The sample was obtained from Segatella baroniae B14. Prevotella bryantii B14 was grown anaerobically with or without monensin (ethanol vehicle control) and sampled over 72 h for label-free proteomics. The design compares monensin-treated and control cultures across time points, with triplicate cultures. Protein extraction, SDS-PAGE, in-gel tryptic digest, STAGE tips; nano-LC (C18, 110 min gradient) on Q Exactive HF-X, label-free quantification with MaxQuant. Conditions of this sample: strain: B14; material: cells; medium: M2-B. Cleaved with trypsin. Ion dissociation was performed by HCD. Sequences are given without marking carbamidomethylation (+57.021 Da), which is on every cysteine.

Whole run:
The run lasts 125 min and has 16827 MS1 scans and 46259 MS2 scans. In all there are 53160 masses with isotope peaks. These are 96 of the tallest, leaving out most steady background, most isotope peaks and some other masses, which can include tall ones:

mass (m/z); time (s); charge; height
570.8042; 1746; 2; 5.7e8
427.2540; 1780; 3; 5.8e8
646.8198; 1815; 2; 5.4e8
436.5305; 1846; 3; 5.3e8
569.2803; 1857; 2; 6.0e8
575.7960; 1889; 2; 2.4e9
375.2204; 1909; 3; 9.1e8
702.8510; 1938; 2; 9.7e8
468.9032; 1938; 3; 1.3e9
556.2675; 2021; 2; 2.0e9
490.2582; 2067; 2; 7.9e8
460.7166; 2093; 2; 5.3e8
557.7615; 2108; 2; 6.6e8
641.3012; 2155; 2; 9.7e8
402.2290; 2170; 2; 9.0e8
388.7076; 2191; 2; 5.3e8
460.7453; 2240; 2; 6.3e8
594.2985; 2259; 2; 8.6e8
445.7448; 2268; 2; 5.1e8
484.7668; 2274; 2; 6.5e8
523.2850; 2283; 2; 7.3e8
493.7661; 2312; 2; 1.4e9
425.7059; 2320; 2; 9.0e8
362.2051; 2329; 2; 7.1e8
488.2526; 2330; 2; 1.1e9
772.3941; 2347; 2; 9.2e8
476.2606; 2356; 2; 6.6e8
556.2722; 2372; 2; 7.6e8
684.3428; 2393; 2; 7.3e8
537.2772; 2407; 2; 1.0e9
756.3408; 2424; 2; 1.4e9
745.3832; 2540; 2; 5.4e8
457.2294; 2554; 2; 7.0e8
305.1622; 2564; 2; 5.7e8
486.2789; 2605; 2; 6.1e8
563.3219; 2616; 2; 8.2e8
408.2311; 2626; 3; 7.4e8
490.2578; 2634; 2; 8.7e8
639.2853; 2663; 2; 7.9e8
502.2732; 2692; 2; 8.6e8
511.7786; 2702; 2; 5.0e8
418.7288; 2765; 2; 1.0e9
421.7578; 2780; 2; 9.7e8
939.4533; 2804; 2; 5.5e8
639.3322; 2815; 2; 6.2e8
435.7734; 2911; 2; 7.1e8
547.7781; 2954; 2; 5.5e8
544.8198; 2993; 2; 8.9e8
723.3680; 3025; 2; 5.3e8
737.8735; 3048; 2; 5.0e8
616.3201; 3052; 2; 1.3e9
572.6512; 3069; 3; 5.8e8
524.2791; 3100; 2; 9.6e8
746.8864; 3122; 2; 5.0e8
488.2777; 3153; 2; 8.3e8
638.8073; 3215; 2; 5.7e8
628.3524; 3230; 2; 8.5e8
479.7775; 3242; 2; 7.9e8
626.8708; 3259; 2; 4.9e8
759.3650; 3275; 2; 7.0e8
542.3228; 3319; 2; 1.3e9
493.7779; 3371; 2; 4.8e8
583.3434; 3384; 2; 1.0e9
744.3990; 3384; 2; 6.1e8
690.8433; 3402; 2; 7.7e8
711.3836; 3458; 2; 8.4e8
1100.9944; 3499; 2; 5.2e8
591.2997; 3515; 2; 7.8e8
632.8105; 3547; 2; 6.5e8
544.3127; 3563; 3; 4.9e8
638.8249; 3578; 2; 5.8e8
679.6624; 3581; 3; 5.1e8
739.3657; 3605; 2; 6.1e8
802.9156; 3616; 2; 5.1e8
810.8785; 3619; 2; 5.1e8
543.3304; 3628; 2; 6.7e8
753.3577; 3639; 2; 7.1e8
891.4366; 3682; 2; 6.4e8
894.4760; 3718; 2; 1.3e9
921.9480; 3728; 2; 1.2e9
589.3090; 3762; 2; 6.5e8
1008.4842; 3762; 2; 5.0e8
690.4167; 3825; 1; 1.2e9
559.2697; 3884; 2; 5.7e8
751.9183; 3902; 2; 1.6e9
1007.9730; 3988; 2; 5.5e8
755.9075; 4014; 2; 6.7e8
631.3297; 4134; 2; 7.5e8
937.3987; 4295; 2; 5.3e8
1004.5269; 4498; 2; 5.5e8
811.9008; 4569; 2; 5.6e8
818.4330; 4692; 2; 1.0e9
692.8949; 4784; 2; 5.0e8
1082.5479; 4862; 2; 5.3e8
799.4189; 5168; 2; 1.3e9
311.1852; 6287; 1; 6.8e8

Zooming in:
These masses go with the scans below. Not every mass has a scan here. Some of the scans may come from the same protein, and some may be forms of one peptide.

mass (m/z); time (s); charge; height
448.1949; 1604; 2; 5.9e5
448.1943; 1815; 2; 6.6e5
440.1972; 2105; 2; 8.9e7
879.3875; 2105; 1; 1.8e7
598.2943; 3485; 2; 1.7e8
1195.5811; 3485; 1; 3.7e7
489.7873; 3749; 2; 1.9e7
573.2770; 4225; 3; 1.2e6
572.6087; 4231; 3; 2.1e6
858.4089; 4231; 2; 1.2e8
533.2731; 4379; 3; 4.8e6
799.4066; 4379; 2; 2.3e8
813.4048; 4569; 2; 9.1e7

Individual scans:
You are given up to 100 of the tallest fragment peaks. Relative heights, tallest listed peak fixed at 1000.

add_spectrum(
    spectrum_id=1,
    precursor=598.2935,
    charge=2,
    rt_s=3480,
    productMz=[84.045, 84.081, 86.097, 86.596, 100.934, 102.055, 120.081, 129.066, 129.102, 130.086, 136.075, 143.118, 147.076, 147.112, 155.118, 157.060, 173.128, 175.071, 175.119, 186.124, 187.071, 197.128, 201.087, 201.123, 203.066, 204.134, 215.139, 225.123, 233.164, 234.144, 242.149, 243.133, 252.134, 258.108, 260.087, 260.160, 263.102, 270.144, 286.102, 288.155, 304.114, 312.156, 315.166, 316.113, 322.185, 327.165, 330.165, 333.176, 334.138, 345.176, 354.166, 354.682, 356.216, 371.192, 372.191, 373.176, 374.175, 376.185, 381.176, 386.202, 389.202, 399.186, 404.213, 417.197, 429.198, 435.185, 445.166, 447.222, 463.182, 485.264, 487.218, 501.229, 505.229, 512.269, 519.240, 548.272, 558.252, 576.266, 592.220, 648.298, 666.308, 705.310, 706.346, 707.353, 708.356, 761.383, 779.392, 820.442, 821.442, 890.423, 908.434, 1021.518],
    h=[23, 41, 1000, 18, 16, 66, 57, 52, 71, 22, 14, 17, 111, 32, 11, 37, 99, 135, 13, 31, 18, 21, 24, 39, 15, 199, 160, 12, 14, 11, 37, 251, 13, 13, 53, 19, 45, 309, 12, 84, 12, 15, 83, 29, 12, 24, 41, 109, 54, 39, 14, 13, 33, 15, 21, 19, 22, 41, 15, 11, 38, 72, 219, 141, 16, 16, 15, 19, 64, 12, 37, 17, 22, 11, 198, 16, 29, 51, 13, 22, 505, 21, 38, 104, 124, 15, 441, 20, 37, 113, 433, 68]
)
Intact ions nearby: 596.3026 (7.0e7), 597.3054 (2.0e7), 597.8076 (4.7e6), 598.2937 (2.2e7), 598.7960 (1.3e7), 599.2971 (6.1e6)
Peptide call: SSIEIFDAEGK
Match confidence: 99%
Peaks accounted for: 84.045 [Imm-E-H2O], 84.081 [Imm-K-NH3], 86.097 [Imm-L/I], 102.055 [Imm-E], 120.081 [Imm-F], 129.102 [y1-H2O], 130.086 [y1-NH3], 147.076 [a2], 147.112 [y1], 157.060 [b2-H2O], 173.128 [internal-SI-CO], 175.071 [b2], 186.124 [y2-H2O], 187.071 [internal-DA], 201.087 [internal-AE], 201.123 [internal-SI], 204.134 [y2], 215.139 [internal-IE-CO], 225.123 [internal-IE-H2O], 243.133 [internal-IE], 258.108 [internal-AEG], 260.160 [a3], 263.102 [internal-FD], 270.144 [b3-H2O], 288.155 [b3], 312.156 [internal-SIE-H2O], 315.166 [y3-H2O], 316.113 [internal-DAE], 330.165 [internal-SIE], 333.176 [y3], 334.138 [internal-FDA], 356.216 [internal-IEI], 376.185 [internal-IFD], 386.202 [y4-H2O], 389.202 [a4], 399.186 [b4-H2O], 404.213 [y4], 417.197 [b4], 447.222 [internal-IFDA], 463.182 [internal-FDAE], 501.229 [y5-H2O], 505.229 [internal-EIFD], 512.269 [b5-H2O], 519.240 [y5], 648.298 [y6-H2O], 666.308 [y6], 761.383 [y7-H2O], 779.392 [y7], 890.423 [y8-H2O], 908.434 [y8], 1021.518 [y9]

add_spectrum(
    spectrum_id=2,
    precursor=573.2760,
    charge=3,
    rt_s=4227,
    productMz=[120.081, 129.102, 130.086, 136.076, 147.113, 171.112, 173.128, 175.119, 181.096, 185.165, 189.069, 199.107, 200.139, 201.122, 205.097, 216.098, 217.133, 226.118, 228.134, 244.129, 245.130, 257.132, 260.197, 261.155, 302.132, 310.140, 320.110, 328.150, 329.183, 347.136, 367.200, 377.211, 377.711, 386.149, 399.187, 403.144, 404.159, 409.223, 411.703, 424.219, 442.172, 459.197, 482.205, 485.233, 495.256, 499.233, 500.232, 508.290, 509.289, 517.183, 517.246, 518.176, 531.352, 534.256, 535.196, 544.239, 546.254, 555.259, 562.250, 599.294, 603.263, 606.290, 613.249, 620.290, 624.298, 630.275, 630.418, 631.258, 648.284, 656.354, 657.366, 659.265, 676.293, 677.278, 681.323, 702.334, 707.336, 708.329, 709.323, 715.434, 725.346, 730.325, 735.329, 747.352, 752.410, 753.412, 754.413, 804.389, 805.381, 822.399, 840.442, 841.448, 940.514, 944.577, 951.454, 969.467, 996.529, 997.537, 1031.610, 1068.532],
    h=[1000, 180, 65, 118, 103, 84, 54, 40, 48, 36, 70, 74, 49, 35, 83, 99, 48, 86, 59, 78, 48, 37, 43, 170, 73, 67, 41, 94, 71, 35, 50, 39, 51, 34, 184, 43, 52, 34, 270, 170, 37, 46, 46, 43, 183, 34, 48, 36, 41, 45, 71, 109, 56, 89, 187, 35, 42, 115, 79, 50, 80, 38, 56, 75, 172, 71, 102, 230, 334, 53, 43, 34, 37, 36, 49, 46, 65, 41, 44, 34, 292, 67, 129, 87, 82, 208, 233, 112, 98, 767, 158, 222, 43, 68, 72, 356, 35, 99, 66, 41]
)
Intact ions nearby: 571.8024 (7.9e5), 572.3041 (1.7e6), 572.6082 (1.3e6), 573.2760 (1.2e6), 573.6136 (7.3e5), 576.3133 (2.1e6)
Peptide call: MGMTNIVFPTEAYNK picked at isotope +2
Match confidence: 99%
Peaks accounted for: 120.081 [Imm-F], 129.102 [y1-H2O], 130.086 [y1-NH3], 136.076 [Imm-Y], 147.113 [y1], 171.112 [internal-PT-CO], 181.096 [internal-PT-H2O], 189.069 [b2], 199.107 [internal-PT], 200.139 [internal-NI-CO], 216.098 [internal-TN], 217.133 [internal-FP-CO], 228.134 [internal-NI], 244.129 [y2-NH3], 245.130 [internal-FP], 261.155 [y2], 302.132 [internal-TEA], 310.140 [internal-PTE-H2O], 320.110 [b3], 328.150 [internal-PTE], 329.183 [internal-TNI], 347.136 [internal-MTN], 399.187 [internal-PTEA], 403.144 [b4-H2O], 404.159 [internal-GMTN], 411.703 [y7++], 424.219 [y3], 485.233 [y8++], 495.256 [y4], 518.176 [b5-NH3], 535.196 [b5], 562.250 [internal-PTEAY], 606.290 [y5-H2O], 620.290 [a6], 624.298 [y5], 630.275 [b6-H2O], 631.258 [b6-NH3], 648.284 [b6], 676.293 [internal-PTEAYN], 707.336 [y6-H2O], 725.346 [y6], 730.325 [b7-NH3], 747.352 [b7], 804.389 [y7-H2O], 822.399 [y7], 951.454 [y8-H2O], 969.467 [y8], 1068.532 [y9]

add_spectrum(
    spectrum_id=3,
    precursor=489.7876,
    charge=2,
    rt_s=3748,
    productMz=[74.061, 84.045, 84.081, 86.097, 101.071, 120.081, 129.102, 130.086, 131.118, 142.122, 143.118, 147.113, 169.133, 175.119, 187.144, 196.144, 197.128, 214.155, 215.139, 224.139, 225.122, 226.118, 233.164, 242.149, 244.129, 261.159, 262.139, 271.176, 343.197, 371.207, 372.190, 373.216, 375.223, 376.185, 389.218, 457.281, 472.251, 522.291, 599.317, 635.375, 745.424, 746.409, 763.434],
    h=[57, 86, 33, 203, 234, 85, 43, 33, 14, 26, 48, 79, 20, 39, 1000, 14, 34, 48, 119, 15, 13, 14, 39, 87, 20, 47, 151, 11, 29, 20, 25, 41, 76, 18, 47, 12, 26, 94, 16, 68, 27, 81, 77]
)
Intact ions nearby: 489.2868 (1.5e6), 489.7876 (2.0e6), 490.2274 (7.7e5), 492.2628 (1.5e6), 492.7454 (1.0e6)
Peptide call: TLQIFIDK picked at isotope +1
Match confidence: 99%
Peaks accounted for: 74.061 [a1], 84.045 [Imm-Q-NH3], 84.081 [Imm-K-NH3], 86.097 [Imm-L/I], 101.071 [Imm-Q], 120.081 [Imm-F], 129.102 [y1-H2O], 130.086 [y1-NH3], 147.113 [y1], 187.144 [a2], 197.128 [b2-H2O], 214.155 [internal-LQ-CO], 215.139 [b2], 233.164 [internal-IF-CO], 242.149 [internal-LQ], 244.129 [y2-H2O], 261.159 [internal-IF], 262.139 [y2], 343.197 [b3], 373.216 [y6-H2O++], 375.223 [y3], 376.185 [internal-FID], 389.218 [internal-QIF], 522.291 [y4], 635.375 [y5], 745.424 [y6-H2O], 746.409 [y6-NH3], 763.434 [y6]

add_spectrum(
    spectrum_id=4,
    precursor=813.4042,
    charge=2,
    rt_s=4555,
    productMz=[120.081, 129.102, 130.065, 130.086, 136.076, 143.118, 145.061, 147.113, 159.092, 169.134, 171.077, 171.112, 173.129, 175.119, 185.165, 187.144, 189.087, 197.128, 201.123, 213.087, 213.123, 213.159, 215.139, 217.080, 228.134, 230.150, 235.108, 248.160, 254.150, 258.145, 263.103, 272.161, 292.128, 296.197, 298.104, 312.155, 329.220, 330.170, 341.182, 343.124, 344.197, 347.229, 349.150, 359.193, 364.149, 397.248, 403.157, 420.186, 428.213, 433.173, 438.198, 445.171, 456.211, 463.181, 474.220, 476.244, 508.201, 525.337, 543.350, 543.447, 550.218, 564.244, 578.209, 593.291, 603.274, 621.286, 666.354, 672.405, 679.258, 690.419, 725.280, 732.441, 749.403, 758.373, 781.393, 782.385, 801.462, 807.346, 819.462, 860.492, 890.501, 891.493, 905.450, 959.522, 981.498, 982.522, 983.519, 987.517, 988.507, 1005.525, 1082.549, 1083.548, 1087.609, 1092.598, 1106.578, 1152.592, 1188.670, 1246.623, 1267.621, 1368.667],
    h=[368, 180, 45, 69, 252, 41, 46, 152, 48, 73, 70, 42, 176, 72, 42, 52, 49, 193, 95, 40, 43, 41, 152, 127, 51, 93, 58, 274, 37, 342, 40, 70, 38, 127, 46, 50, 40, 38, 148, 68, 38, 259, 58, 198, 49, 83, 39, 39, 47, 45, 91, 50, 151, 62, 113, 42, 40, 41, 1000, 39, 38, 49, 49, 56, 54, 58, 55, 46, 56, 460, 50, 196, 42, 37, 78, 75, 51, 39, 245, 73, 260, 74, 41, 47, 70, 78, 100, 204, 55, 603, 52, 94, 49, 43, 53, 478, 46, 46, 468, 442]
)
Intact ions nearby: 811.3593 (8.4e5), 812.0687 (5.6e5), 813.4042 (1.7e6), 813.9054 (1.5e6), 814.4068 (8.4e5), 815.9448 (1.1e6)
Peptide call: SGITDFS(fo)AEFPVVTK
Match confidence: 90%
Peaks accounted for: 120.081 [Imm-F], 129.102 [y1-H2O], 130.086 [y1-NH3], 143.118 [internal-GI-CO], 145.061 [b2], 147.113 [y1], 169.134 [internal-PV-CO], 171.112 [internal-GI], 173.129 [internal-VT-CO], 187.144 [internal-IT-CO], 189.087 [internal-TD-CO], 197.128 [internal-PV], 201.123 [internal-VT], 215.139 [internal-IT], 217.080 [internal-TD], 230.150 [a3], 235.108 [internal-DF-CO], 248.160 [y2], 254.150 [internal-GIT-H2O], 258.145 [b3], 263.103 [internal-DF], 272.161 [internal-GIT], 296.197 [internal-PVV], 329.220 [y3-H2O], 341.182 [b4-H2O], 344.197 [internal-FPV], 347.229 [y3], 359.193 [b4], 364.149 [internal-TDF], 456.211 [b5-H2O], 463.181 [internal-FS(fo)AE], 474.220 [b5], 525.337 [y5-H2O], 543.350 [y5], 593.291 [a6], 603.274 [b6-H2O], 621.286 [b6], 672.405 [y6-H2O], 690.419 [y6], 807.346 [b8], 819.462 [y7], 890.501 [y8], 987.517 [y9-H2O], 988.507 [y9-NH3], 1005.525 [y9], 1152.592 [y10], 1267.621 [y11], 1368.667 [y12]

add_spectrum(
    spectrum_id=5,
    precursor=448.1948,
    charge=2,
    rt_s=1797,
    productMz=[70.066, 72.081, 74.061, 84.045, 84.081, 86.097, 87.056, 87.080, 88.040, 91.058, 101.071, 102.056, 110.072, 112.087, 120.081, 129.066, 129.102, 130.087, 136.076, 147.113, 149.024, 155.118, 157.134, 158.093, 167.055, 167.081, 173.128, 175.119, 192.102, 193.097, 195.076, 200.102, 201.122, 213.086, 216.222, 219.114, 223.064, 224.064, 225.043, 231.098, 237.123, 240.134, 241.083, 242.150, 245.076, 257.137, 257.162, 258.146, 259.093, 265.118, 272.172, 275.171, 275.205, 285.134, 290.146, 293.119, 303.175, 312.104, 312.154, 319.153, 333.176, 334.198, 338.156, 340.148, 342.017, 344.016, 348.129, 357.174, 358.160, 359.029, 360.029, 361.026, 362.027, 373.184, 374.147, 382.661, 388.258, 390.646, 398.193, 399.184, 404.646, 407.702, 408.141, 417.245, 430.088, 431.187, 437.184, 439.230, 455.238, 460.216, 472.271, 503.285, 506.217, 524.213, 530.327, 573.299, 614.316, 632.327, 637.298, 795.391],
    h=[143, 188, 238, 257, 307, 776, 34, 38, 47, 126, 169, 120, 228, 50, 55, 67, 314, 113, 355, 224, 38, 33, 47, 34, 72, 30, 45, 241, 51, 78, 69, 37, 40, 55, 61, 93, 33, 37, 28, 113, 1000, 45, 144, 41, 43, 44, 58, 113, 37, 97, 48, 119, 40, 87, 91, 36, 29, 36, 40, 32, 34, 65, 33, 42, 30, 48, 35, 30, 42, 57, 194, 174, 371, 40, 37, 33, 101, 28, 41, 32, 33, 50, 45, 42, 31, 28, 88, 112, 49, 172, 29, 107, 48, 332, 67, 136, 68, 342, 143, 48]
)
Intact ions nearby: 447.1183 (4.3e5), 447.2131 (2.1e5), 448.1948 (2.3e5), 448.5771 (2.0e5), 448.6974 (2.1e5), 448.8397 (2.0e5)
Peptide call: EELSM(ox)DR
Match confidence: 99%
Peaks accounted for: 84.045 [Imm-E-H2O], 86.097 [Imm-L/I], 88.040 [Imm-D], 102.056 [a1], 112.087 [Imm-R-NH3], 158.093 [y1-NH3], 175.119 [y1], 231.098 [a2], 241.083 [b2-H2O], 259.093 [b2], 290.146 [y2], 319.153 [y5++], 373.184 [y3-CH4SO], 437.184 [y3], 460.216 [y4-CH4SO], 524.213 [y4], 573.299 [y5-CH4SO], 637.298 [y5]
Likely interfering peptide: TYEDIQK, 2+, precursor 448.72. Ions: 147.113 [y1], 265.118 [b2], 275.171 [y2], 388.258 [y3], 503.285 [y4], 632.327 [y5], 795.391 [y6]

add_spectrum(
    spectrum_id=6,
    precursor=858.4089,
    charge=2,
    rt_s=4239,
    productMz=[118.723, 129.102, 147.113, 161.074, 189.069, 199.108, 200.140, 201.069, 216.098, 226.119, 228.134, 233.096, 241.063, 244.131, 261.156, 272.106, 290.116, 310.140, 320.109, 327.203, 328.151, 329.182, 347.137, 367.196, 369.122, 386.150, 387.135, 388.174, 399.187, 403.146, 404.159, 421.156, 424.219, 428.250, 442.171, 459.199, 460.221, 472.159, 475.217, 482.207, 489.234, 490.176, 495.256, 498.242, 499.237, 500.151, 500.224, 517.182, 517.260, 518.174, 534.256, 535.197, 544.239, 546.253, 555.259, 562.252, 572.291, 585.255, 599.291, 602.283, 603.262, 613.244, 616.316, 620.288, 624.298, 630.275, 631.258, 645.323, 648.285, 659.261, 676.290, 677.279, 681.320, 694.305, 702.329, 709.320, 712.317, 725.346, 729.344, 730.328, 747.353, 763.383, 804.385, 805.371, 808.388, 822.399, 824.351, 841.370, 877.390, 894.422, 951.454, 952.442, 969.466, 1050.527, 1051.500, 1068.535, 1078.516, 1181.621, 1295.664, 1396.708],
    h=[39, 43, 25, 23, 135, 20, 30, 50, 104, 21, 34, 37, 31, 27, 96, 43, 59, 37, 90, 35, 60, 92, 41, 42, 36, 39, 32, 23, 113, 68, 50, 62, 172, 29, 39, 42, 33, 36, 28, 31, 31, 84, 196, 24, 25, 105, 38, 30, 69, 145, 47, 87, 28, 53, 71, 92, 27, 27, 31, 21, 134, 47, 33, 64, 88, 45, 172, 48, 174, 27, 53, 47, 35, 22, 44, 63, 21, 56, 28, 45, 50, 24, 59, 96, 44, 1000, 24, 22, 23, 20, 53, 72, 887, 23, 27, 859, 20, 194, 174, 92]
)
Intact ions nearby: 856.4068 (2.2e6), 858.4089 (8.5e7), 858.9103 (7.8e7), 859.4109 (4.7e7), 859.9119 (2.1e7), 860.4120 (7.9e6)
Peptide call: MGMTNIVFPTEAYNK
Match confidence: 99%
Peaks accounted for: 129.102 [y1-H2O], 147.113 [y1], 161.074 [a2], 189.069 [b2], 199.108 [internal-PT], 200.140 [internal-NI-CO], 216.098 [internal-TN], 228.134 [internal-NI], 233.096 [internal-MT], 244.131 [y2-NH3], 261.156 [y2], 272.106 [internal-GMT-H2O], 290.116 [internal-GMT], 310.140 [internal-PTE-H2O], 320.109 [b3], 327.203 [internal-NIV], 328.151 [internal-PTE], 329.182 [internal-TNI], 347.137 [internal-MTN], 399.187 [internal-PTEA], 403.146 [b4-H2O], 404.159 [internal-GMTN], 421.156 [b4], 424.219 [y3], 428.250 [internal-TNIV], 460.221 [internal-MTNI], 475.217 [internal-FPTE], 495.256 [y4], 518.174 [b5-NH3], 535.197 [b5], 562.252 [internal-PTEAY], 620.288 [a6], 624.298 [y5], 630.275 [b6-H2O], 631.258 [b6-NH3], 648.285 [b6], 676.290 [internal-PTEAYN], 725.346 [y6], 729.344 [b7-H2O], 730.328 [b7-NH3], 747.353 [b7], 804.385 [y7-H2O], 805.371 [y7-NH3], 822.399 [y7], 877.390 [b8-NH3], 894.422 [b8], 951.454 [y8-H2O], 952.442 [y8-NH3], 969.466 [y8], 1050.527 [y9-H2O], 1051.500 [y9-NH3], 1068.535 [y9], 1181.621 [y10], 1295.664 [y11], 1396.708 [y12]

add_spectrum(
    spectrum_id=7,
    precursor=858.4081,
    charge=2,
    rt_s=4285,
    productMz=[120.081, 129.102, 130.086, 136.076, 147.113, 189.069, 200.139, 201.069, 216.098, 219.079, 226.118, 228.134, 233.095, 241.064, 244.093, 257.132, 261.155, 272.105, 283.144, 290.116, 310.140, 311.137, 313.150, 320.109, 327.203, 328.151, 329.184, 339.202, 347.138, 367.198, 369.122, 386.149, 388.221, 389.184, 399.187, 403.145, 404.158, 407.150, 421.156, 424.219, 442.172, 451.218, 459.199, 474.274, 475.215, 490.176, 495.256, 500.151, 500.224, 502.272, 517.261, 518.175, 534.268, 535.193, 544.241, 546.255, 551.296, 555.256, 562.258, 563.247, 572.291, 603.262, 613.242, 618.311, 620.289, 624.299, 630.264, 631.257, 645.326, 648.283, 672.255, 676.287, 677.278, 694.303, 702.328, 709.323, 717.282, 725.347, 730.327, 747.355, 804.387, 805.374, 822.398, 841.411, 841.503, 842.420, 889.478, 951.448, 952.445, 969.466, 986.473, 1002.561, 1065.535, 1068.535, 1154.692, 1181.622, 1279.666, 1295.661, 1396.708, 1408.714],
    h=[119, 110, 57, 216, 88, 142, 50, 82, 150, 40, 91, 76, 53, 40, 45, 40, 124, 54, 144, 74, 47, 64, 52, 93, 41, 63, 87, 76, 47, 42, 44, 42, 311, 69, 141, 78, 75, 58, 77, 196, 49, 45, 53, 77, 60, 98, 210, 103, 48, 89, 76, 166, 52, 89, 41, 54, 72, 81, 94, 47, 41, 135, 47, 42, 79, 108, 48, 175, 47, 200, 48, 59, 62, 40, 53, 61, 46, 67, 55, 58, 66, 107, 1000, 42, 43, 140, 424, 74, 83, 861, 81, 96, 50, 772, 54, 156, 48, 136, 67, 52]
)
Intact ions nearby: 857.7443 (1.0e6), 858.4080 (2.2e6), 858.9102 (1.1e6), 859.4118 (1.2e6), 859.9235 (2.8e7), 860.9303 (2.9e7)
Same precursor as scan 6. The peaks in common include that scan's y5, y6, y7, y8, y9, y10, y11 and y12.
Peptide call: MGMTNIVFPTEAYNK
Match confidence: 99%
Peaks accounted for: 120.081 [Imm-F], 129.102 [y1-H2O], 130.086 [y1-NH3], 136.076 [Imm-Y], 147.113 [y1], 189.069 [b2], 200.139 [internal-NI-CO], 216.098 [internal-TN], 228.134 [internal-NI], 233.095 [internal-MT], 261.155 [y2], 272.105 [internal-GMT-H2O], 290.116 [internal-GMT], 310.140 [internal-PTE-H2O], 320.109 [b3], 327.203 [internal-NIV], 328.151 [internal-PTE], 329.184 [internal-TNI], 347.138 [internal-MTN], 399.187 [internal-PTEA], 403.145 [b4-H2O], 404.158 [internal-GMTN], 421.156 [b4], 424.219 [y3], 474.274 [internal-NIVF], 475.215 [internal-FPTE], 495.256 [y4], 518.175 [b5-NH3], 620.289 [a6], 624.299 [y5], 631.257 [b6-NH3], 648.283 [b6], 725.347 [y6], 730.327 [b7-NH3], 747.355 [b7], 804.387 [y7-H2O], 805.374 [y7-NH3], 822.398 [y7], 951.448 [y8-H2O], 952.445 [y8-NH3], 969.466 [y8], 1068.535 [y9], 1181.622 [y10], 1295.661 [y11], 1396.708 [y12]

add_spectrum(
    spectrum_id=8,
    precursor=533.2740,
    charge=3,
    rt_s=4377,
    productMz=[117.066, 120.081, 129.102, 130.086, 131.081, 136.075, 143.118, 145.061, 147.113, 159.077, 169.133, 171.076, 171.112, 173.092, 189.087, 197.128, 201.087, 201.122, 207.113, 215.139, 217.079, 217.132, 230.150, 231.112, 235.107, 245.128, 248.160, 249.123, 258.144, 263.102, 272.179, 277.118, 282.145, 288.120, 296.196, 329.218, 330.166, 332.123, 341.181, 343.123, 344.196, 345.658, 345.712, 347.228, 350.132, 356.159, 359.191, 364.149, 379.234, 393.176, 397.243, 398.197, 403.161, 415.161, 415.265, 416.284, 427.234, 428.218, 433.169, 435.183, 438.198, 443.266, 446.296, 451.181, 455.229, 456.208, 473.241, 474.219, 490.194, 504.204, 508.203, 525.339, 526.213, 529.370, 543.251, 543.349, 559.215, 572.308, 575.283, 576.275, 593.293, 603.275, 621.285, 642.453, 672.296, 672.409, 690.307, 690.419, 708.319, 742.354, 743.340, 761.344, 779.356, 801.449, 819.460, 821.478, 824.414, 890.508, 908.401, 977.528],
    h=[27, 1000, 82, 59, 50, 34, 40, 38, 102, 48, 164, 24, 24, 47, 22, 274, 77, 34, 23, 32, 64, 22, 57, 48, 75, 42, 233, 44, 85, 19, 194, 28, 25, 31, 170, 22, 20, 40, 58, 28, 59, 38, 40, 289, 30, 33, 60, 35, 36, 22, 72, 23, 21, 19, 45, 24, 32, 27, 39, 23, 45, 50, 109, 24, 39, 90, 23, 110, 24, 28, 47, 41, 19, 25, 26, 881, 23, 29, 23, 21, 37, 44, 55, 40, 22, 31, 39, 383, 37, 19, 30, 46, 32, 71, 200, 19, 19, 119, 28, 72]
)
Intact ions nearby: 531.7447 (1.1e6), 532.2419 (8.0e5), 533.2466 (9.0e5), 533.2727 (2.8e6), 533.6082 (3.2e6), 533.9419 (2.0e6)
Compared with scan 4, the neutral mass is about 27.99 Da lighter. The peaks in common include scan 4's b5, b6, y1, y2, y3, y5, y6 and y7. Moved by the same mass: scan 4's b8 to 779.356, y9 to 977.528.
Peptide call: SGITDFSAEFPVVTK
Match confidence: 99%
Peaks accounted for: 117.066 [a2], 120.081 [Imm-F], 129.102 [y1-H2O], 130.086 [y1-NH3], 131.081 [internal-SA-CO], 143.118 [internal-GI-CO], 145.061 [b2], 147.113 [y1], 159.077 [internal-SA], 169.133 [internal-PV-CO], 171.112 [internal-GI], 173.092 [internal-AE-CO], 197.128 [internal-PV], 201.087 [internal-AE], 201.122 [internal-VT], 207.113 [internal-FS-CO], 215.139 [y4-NH3++], 217.132 [internal-FP-CO], 230.150 [a3], 235.107 [internal-FS], 245.128 [internal-FP], 248.160 [y2], 249.123 [internal-EF-CO], 258.144 [b3], 263.102 [internal-DF], 272.179 [y5++], 277.118 [internal-EF], 288.120 [internal-SAE], 296.196 [internal-PVV], 329.218 [y3-H2O], 330.166 [internal-ITD], 332.123 [internal-DFS-H2O], 341.181 [b4-H2O], 344.196 [internal-FPV], 345.712 [y6++], 347.228 [y3], 350.132 [internal-DFS], 359.191 [b4], 364.149 [internal-TDF], 397.243 [internal-PVVT], 435.183 [internal-FSAE], 443.266 [internal-FPVV], 446.296 [y4], 451.181 [internal-TDFS], 456.208 [b5-H2O], 473.241 [internal-EFPV], 474.219 [b5], 525.339 [y5-H2O], 543.349 [y5], 593.293 [a6], 603.275 [b6-H2O], 621.285 [b6], 672.409 [y6-H2O], 690.307 [b7-H2O], 690.419 [y6], 708.319 [b7], 761.344 [b8-H2O], 779.356 [b8], 801.449 [y7-H2O], 819.460 [y7], 908.401 [b9], 977.528 [y9]

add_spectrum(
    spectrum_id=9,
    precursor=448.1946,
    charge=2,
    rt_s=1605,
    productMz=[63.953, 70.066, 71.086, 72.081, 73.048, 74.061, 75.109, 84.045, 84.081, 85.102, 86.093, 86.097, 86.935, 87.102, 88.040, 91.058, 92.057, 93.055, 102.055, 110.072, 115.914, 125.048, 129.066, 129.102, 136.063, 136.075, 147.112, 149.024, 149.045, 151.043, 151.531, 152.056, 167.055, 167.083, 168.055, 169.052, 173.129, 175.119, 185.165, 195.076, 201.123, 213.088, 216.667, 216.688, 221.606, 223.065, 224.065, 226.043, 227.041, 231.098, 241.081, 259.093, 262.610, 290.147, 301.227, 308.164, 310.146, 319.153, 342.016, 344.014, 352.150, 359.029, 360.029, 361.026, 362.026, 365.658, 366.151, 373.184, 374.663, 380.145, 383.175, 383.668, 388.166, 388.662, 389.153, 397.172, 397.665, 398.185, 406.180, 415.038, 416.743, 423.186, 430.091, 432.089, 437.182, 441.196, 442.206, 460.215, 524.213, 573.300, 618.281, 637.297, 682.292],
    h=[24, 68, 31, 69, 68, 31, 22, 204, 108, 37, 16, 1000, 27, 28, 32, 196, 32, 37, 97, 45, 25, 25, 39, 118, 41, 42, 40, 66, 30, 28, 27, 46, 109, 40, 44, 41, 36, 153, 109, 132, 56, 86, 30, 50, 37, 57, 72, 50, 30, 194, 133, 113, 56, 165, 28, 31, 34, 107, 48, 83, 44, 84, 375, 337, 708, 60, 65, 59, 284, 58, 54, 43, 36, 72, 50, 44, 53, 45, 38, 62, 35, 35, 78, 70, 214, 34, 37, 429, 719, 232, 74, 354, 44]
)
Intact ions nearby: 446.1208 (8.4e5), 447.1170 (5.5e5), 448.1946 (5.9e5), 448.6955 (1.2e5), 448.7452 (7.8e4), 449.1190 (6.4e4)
The same precursor as scan 5, but 3 min earlier. Shared peaks include that scan's b2, y1, y2, y3, y4, y5 and y5++.
Peptide call: EELSM(ox)DR
Match confidence: 99%
Peaks accounted for: 84.045 [Imm-E-H2O], 86.097 [Imm-L/I], 87.102 [Imm-L/I isotope], 88.040 [Imm-D], 102.055 [a1], 175.119 [y1], 231.098 [a2], 241.081 [b2-H2O], 259.093 [b2], 262.610 [y4++], 290.147 [y2], 310.146 [y5-H2O++], 319.153 [y5++], 373.184 [y3-CH4SO], 437.182 [y3], 441.196 [b4-H2O], 460.215 [y4-CH4SO], 524.213 [y4], 573.300 [y5-CH4SO], 637.297 [y5]

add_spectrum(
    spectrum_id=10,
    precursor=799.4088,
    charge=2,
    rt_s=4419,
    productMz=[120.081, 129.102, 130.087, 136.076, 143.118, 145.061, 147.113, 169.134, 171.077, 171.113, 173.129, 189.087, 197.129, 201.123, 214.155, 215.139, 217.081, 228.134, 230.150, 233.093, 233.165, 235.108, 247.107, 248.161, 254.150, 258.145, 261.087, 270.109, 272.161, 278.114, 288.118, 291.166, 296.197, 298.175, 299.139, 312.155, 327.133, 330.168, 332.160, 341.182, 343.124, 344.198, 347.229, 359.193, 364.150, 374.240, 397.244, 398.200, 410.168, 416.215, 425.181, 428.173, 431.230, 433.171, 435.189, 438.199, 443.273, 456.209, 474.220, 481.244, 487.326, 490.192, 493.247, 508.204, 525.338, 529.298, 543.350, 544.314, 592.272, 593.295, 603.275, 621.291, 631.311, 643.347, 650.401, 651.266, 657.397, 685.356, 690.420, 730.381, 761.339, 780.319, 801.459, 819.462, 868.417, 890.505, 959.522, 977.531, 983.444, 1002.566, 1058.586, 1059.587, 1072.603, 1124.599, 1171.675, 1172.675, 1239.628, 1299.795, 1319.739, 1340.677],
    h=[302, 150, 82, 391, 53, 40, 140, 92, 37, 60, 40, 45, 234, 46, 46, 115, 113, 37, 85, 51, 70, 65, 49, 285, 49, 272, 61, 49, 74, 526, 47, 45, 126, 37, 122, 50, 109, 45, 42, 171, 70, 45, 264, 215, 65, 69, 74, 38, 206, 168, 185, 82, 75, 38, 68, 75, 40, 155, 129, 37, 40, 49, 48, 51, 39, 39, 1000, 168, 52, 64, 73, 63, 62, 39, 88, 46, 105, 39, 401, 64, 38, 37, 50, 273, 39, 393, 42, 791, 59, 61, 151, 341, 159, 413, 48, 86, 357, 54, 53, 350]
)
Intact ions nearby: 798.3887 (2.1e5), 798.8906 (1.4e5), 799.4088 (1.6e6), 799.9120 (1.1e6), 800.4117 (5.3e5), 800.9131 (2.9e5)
The same neutral mass as scan 8, at another charge. Shared peaks include scan 8's b6, y1, y2, y3, y5, y6, y7 and y9.
Peptide call: SGITDFSAEFPVVTK
Match confidence: 99%
Peaks accounted for: 120.081 [Imm-F], 129.102 [y1-H2O], 130.087 [y1-NH3], 143.118 [internal-GI-CO], 145.061 [b2], 147.113 [y1], 169.134 [internal-PV-CO], 171.113 [internal-GI], 173.129 [internal-VT-CO], 189.087 [internal-TD-CO], 197.129 [internal-PV], 201.123 [internal-VT], 215.139 [internal-IT], 217.081 [internal-TD], 230.150 [a3], 235.108 [internal-FS], 248.161 [y2], 254.150 [internal-GIT-H2O], 258.145 [b3], 270.109 [internal-SAE-H2O], 272.161 [internal-GIT], 288.118 [internal-SAE], 296.197 [internal-PVV], 312.155 [internal-ITD-H2O], 330.168 [internal-ITD], 341.182 [b4-H2O], 344.198 [internal-FPV], 347.229 [y3], 359.193 [b4], 364.150 [internal-TDF], 397.244 [internal-PVVT], 435.189 [internal-FSAE], 456.209 [b5-H2O], 474.220 [b5], 525.338 [y5-H2O], 543.350 [y5], 593.295 [a6], 603.275 [b6-H2O], 621.291 [b6], 690.420 [y6], 801.459 [y7-H2O], 819.462 [y7], 890.505 [y8], 959.522 [y9-H2O], 977.531 [y9], 1124.599 [y10], 1239.628 [y11], 1340.677 [y12]
Likely interfering peptide: YNFIGGSLQEIVQK, 2+, precursor 798.43. Ions: 278.114 [b2], 374.240 [y3], 425.181 [b3], 487.326 [y4], 1058.586 [y10], 1171.675 [y11]

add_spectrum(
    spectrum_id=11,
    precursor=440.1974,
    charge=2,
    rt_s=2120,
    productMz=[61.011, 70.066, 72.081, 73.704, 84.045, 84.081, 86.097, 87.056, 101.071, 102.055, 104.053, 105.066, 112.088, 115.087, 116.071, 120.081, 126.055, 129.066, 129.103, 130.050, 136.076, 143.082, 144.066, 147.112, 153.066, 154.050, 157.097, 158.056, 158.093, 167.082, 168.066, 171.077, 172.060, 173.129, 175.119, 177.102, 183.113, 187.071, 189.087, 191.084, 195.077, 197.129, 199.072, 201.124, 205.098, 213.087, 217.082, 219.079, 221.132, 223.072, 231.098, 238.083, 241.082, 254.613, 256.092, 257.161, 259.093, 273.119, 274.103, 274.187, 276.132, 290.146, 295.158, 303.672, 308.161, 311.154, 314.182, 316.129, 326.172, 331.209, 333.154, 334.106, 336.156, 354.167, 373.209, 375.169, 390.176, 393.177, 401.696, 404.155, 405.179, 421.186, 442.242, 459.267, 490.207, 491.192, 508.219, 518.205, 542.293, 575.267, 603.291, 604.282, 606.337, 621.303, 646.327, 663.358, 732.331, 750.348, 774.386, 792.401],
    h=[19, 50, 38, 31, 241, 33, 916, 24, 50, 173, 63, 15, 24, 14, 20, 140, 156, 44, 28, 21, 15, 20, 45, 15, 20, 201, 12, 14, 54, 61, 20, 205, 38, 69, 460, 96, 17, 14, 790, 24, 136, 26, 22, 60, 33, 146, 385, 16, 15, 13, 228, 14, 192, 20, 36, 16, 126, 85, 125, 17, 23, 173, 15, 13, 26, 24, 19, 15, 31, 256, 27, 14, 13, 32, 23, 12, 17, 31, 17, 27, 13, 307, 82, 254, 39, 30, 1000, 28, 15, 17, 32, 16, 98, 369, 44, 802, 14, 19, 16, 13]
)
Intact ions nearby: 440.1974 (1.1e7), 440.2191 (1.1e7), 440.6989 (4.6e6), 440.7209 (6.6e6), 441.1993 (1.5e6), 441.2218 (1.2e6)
Against scan 9, the neutral mass is about 15.99 Da lighter. The peaks in common include scan 9's b2, y1 and y2. Moved by the same mass, divided by the ion's charge: that scan's y3 to 421.186, y4 to 508.219, y4++ to 254.613, y5 to 621.303, y5++ to 311.154.
Peptide call: EELSMDR
Match confidence: 99%
Peaks accounted for: 84.045 [Imm-E-H2O], 86.097 [Imm-L/I], 102.055 [a1], 104.053 [Imm-M], 112.088 [Imm-R-NH3], 158.093 [y1-NH3], 173.129 [internal-LS-CO], 175.119 [y1], 183.113 [internal-LS-H2O], 191.084 [internal-SM-CO], 201.124 [internal-LS], 219.079 [internal-SM], 231.098 [a2], 241.082 [b2-H2O], 254.613 [y4++], 259.093 [b2], 273.119 [y2-NH3], 290.146 [y2], 311.154 [y5++], 334.106 [internal-SMD], 354.167 [b3-H2O], 421.186 [y3], 490.207 [y4-H2O], 491.192 [y4-NH3], 508.219 [y4], 603.291 [y5-H2O], 604.282 [y5-NH3], 621.303 [y5], 732.331 [y6-H2O], 750.348 [y6]
Likely interfering peptide: SEGFQGVR, 2+, precursor 440.22. Ions: 217.082 [b2], 274.103 [b3], 274.187 [y2], 331.209 [y3], 459.267 [y4], 606.337 [y5], 663.358 [y6], 792.401 [y7]

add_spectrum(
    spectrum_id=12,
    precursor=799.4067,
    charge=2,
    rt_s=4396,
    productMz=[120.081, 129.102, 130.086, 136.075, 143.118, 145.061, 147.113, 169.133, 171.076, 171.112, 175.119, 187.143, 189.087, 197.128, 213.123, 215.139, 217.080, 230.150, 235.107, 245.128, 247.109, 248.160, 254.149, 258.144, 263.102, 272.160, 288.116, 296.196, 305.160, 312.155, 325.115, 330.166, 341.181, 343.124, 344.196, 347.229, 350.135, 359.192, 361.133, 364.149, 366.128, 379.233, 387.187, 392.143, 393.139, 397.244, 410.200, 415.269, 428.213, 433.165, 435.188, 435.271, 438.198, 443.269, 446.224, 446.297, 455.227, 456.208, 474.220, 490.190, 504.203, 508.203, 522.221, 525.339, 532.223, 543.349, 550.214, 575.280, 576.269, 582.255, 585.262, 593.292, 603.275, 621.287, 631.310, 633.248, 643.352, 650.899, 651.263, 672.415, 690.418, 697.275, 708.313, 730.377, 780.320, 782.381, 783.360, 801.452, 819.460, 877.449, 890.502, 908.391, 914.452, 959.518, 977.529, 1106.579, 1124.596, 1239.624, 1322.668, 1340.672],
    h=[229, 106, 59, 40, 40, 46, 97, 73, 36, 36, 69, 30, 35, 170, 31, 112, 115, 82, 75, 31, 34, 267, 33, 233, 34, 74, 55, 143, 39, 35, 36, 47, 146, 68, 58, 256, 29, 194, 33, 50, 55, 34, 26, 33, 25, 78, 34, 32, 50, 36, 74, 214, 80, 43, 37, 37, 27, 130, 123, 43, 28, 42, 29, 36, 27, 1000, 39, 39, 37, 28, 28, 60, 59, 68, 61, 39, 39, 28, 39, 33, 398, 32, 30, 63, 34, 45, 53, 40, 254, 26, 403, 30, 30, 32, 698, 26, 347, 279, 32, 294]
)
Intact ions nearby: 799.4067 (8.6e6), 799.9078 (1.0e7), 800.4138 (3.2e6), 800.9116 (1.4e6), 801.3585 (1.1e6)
The same neutral mass as scan 8, at another charge and at about the same time. Recurring here: scan 8's y1, y2, y3, y4, y5, y6, y7 and y9.
Peptide call: SGITDFSAEFPVVTK
Match confidence: 99%
Peaks accounted for: 120.081 [Imm-F], 129.102 [y1-H2O], 130.086 [y1-NH3], 143.118 [internal-GI-CO], 145.061 [b2], 147.113 [y1], 169.133 [internal-PV-CO], 171.112 [internal-GI], 187.143 [internal-IT-CO], 189.087 [internal-TD-CO], 197.128 [internal-PV], 215.139 [internal-IT], 217.080 [internal-TD], 230.150 [a3], 235.107 [internal-FS], 245.128 [internal-FP], 248.160 [y2], 254.149 [internal-GIT-H2O], 258.144 [b3], 263.102 [internal-DF], 272.160 [internal-GIT], 288.116 [internal-SAE], 296.196 [internal-PVV], 312.155 [internal-ITD-H2O], 330.166 [internal-ITD], 341.181 [b4-H2O], 344.196 [internal-FPV], 347.229 [y3], 350.135 [internal-DFS], 359.192 [b4], 364.149 [internal-TDF], 387.187 [internal-GITD], 397.244 [internal-PVVT], 435.188 [internal-FSAE], 446.224 [a5], 446.297 [y4], 456.208 [b5-H2O], 474.220 [b5], 525.339 [y5-H2O], 543.349 [y5], 593.292 [a6], 603.275 [b6-H2O], 621.287 [b6], 690.418 [y6], 708.313 [b7], 801.452 [y7-H2O], 819.460 [y7], 890.502 [y8], 908.391 [b9], 959.518 [y9-H2O], 977.529 [y9], 1106.579 [y10-H2O], 1124.596 [y10], 1239.624 [y11], 1322.668 [y12-H2O], 1340.672 [y12]

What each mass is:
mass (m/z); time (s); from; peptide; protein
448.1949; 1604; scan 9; EELSM(ox)DR; sacC
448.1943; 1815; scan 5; EELSM(ox)DR; sacC
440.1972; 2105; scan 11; EELSMDR; sacC
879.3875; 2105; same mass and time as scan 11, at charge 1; EELSMDR; sacC
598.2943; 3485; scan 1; SSIEIFDAEGK; sacC
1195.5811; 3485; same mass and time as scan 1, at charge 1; SSIEIFDAEGK; sacC
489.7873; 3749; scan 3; TLQIFIDK picked at isotope +1; sacC
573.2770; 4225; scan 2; MGMTNIVFPTEAYNK picked at isotope +2; sacC
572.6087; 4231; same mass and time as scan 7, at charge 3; MGMTNIVFPTEAYNK; sacC
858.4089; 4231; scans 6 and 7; MGMTNIVFPTEAYNK; sacC
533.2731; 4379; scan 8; SGITDFSAEFPVVTK; sacC
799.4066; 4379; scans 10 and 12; SGITDFSAEFPVVTK; sacC
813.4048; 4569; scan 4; SGITDFS(fo)AEFPVVTK; sacC

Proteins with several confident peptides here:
- Scans 1, 2, 3, 4, 5, 6, 7, 8, 9, 10, 11 and 12: 5 peptides of Fructan beta-(2,6)-fructosidase (sacC, D8DUL1, Segatella baroniae). These scans cover residues 499-505, 508-522 and 531-564 of its 578 residues.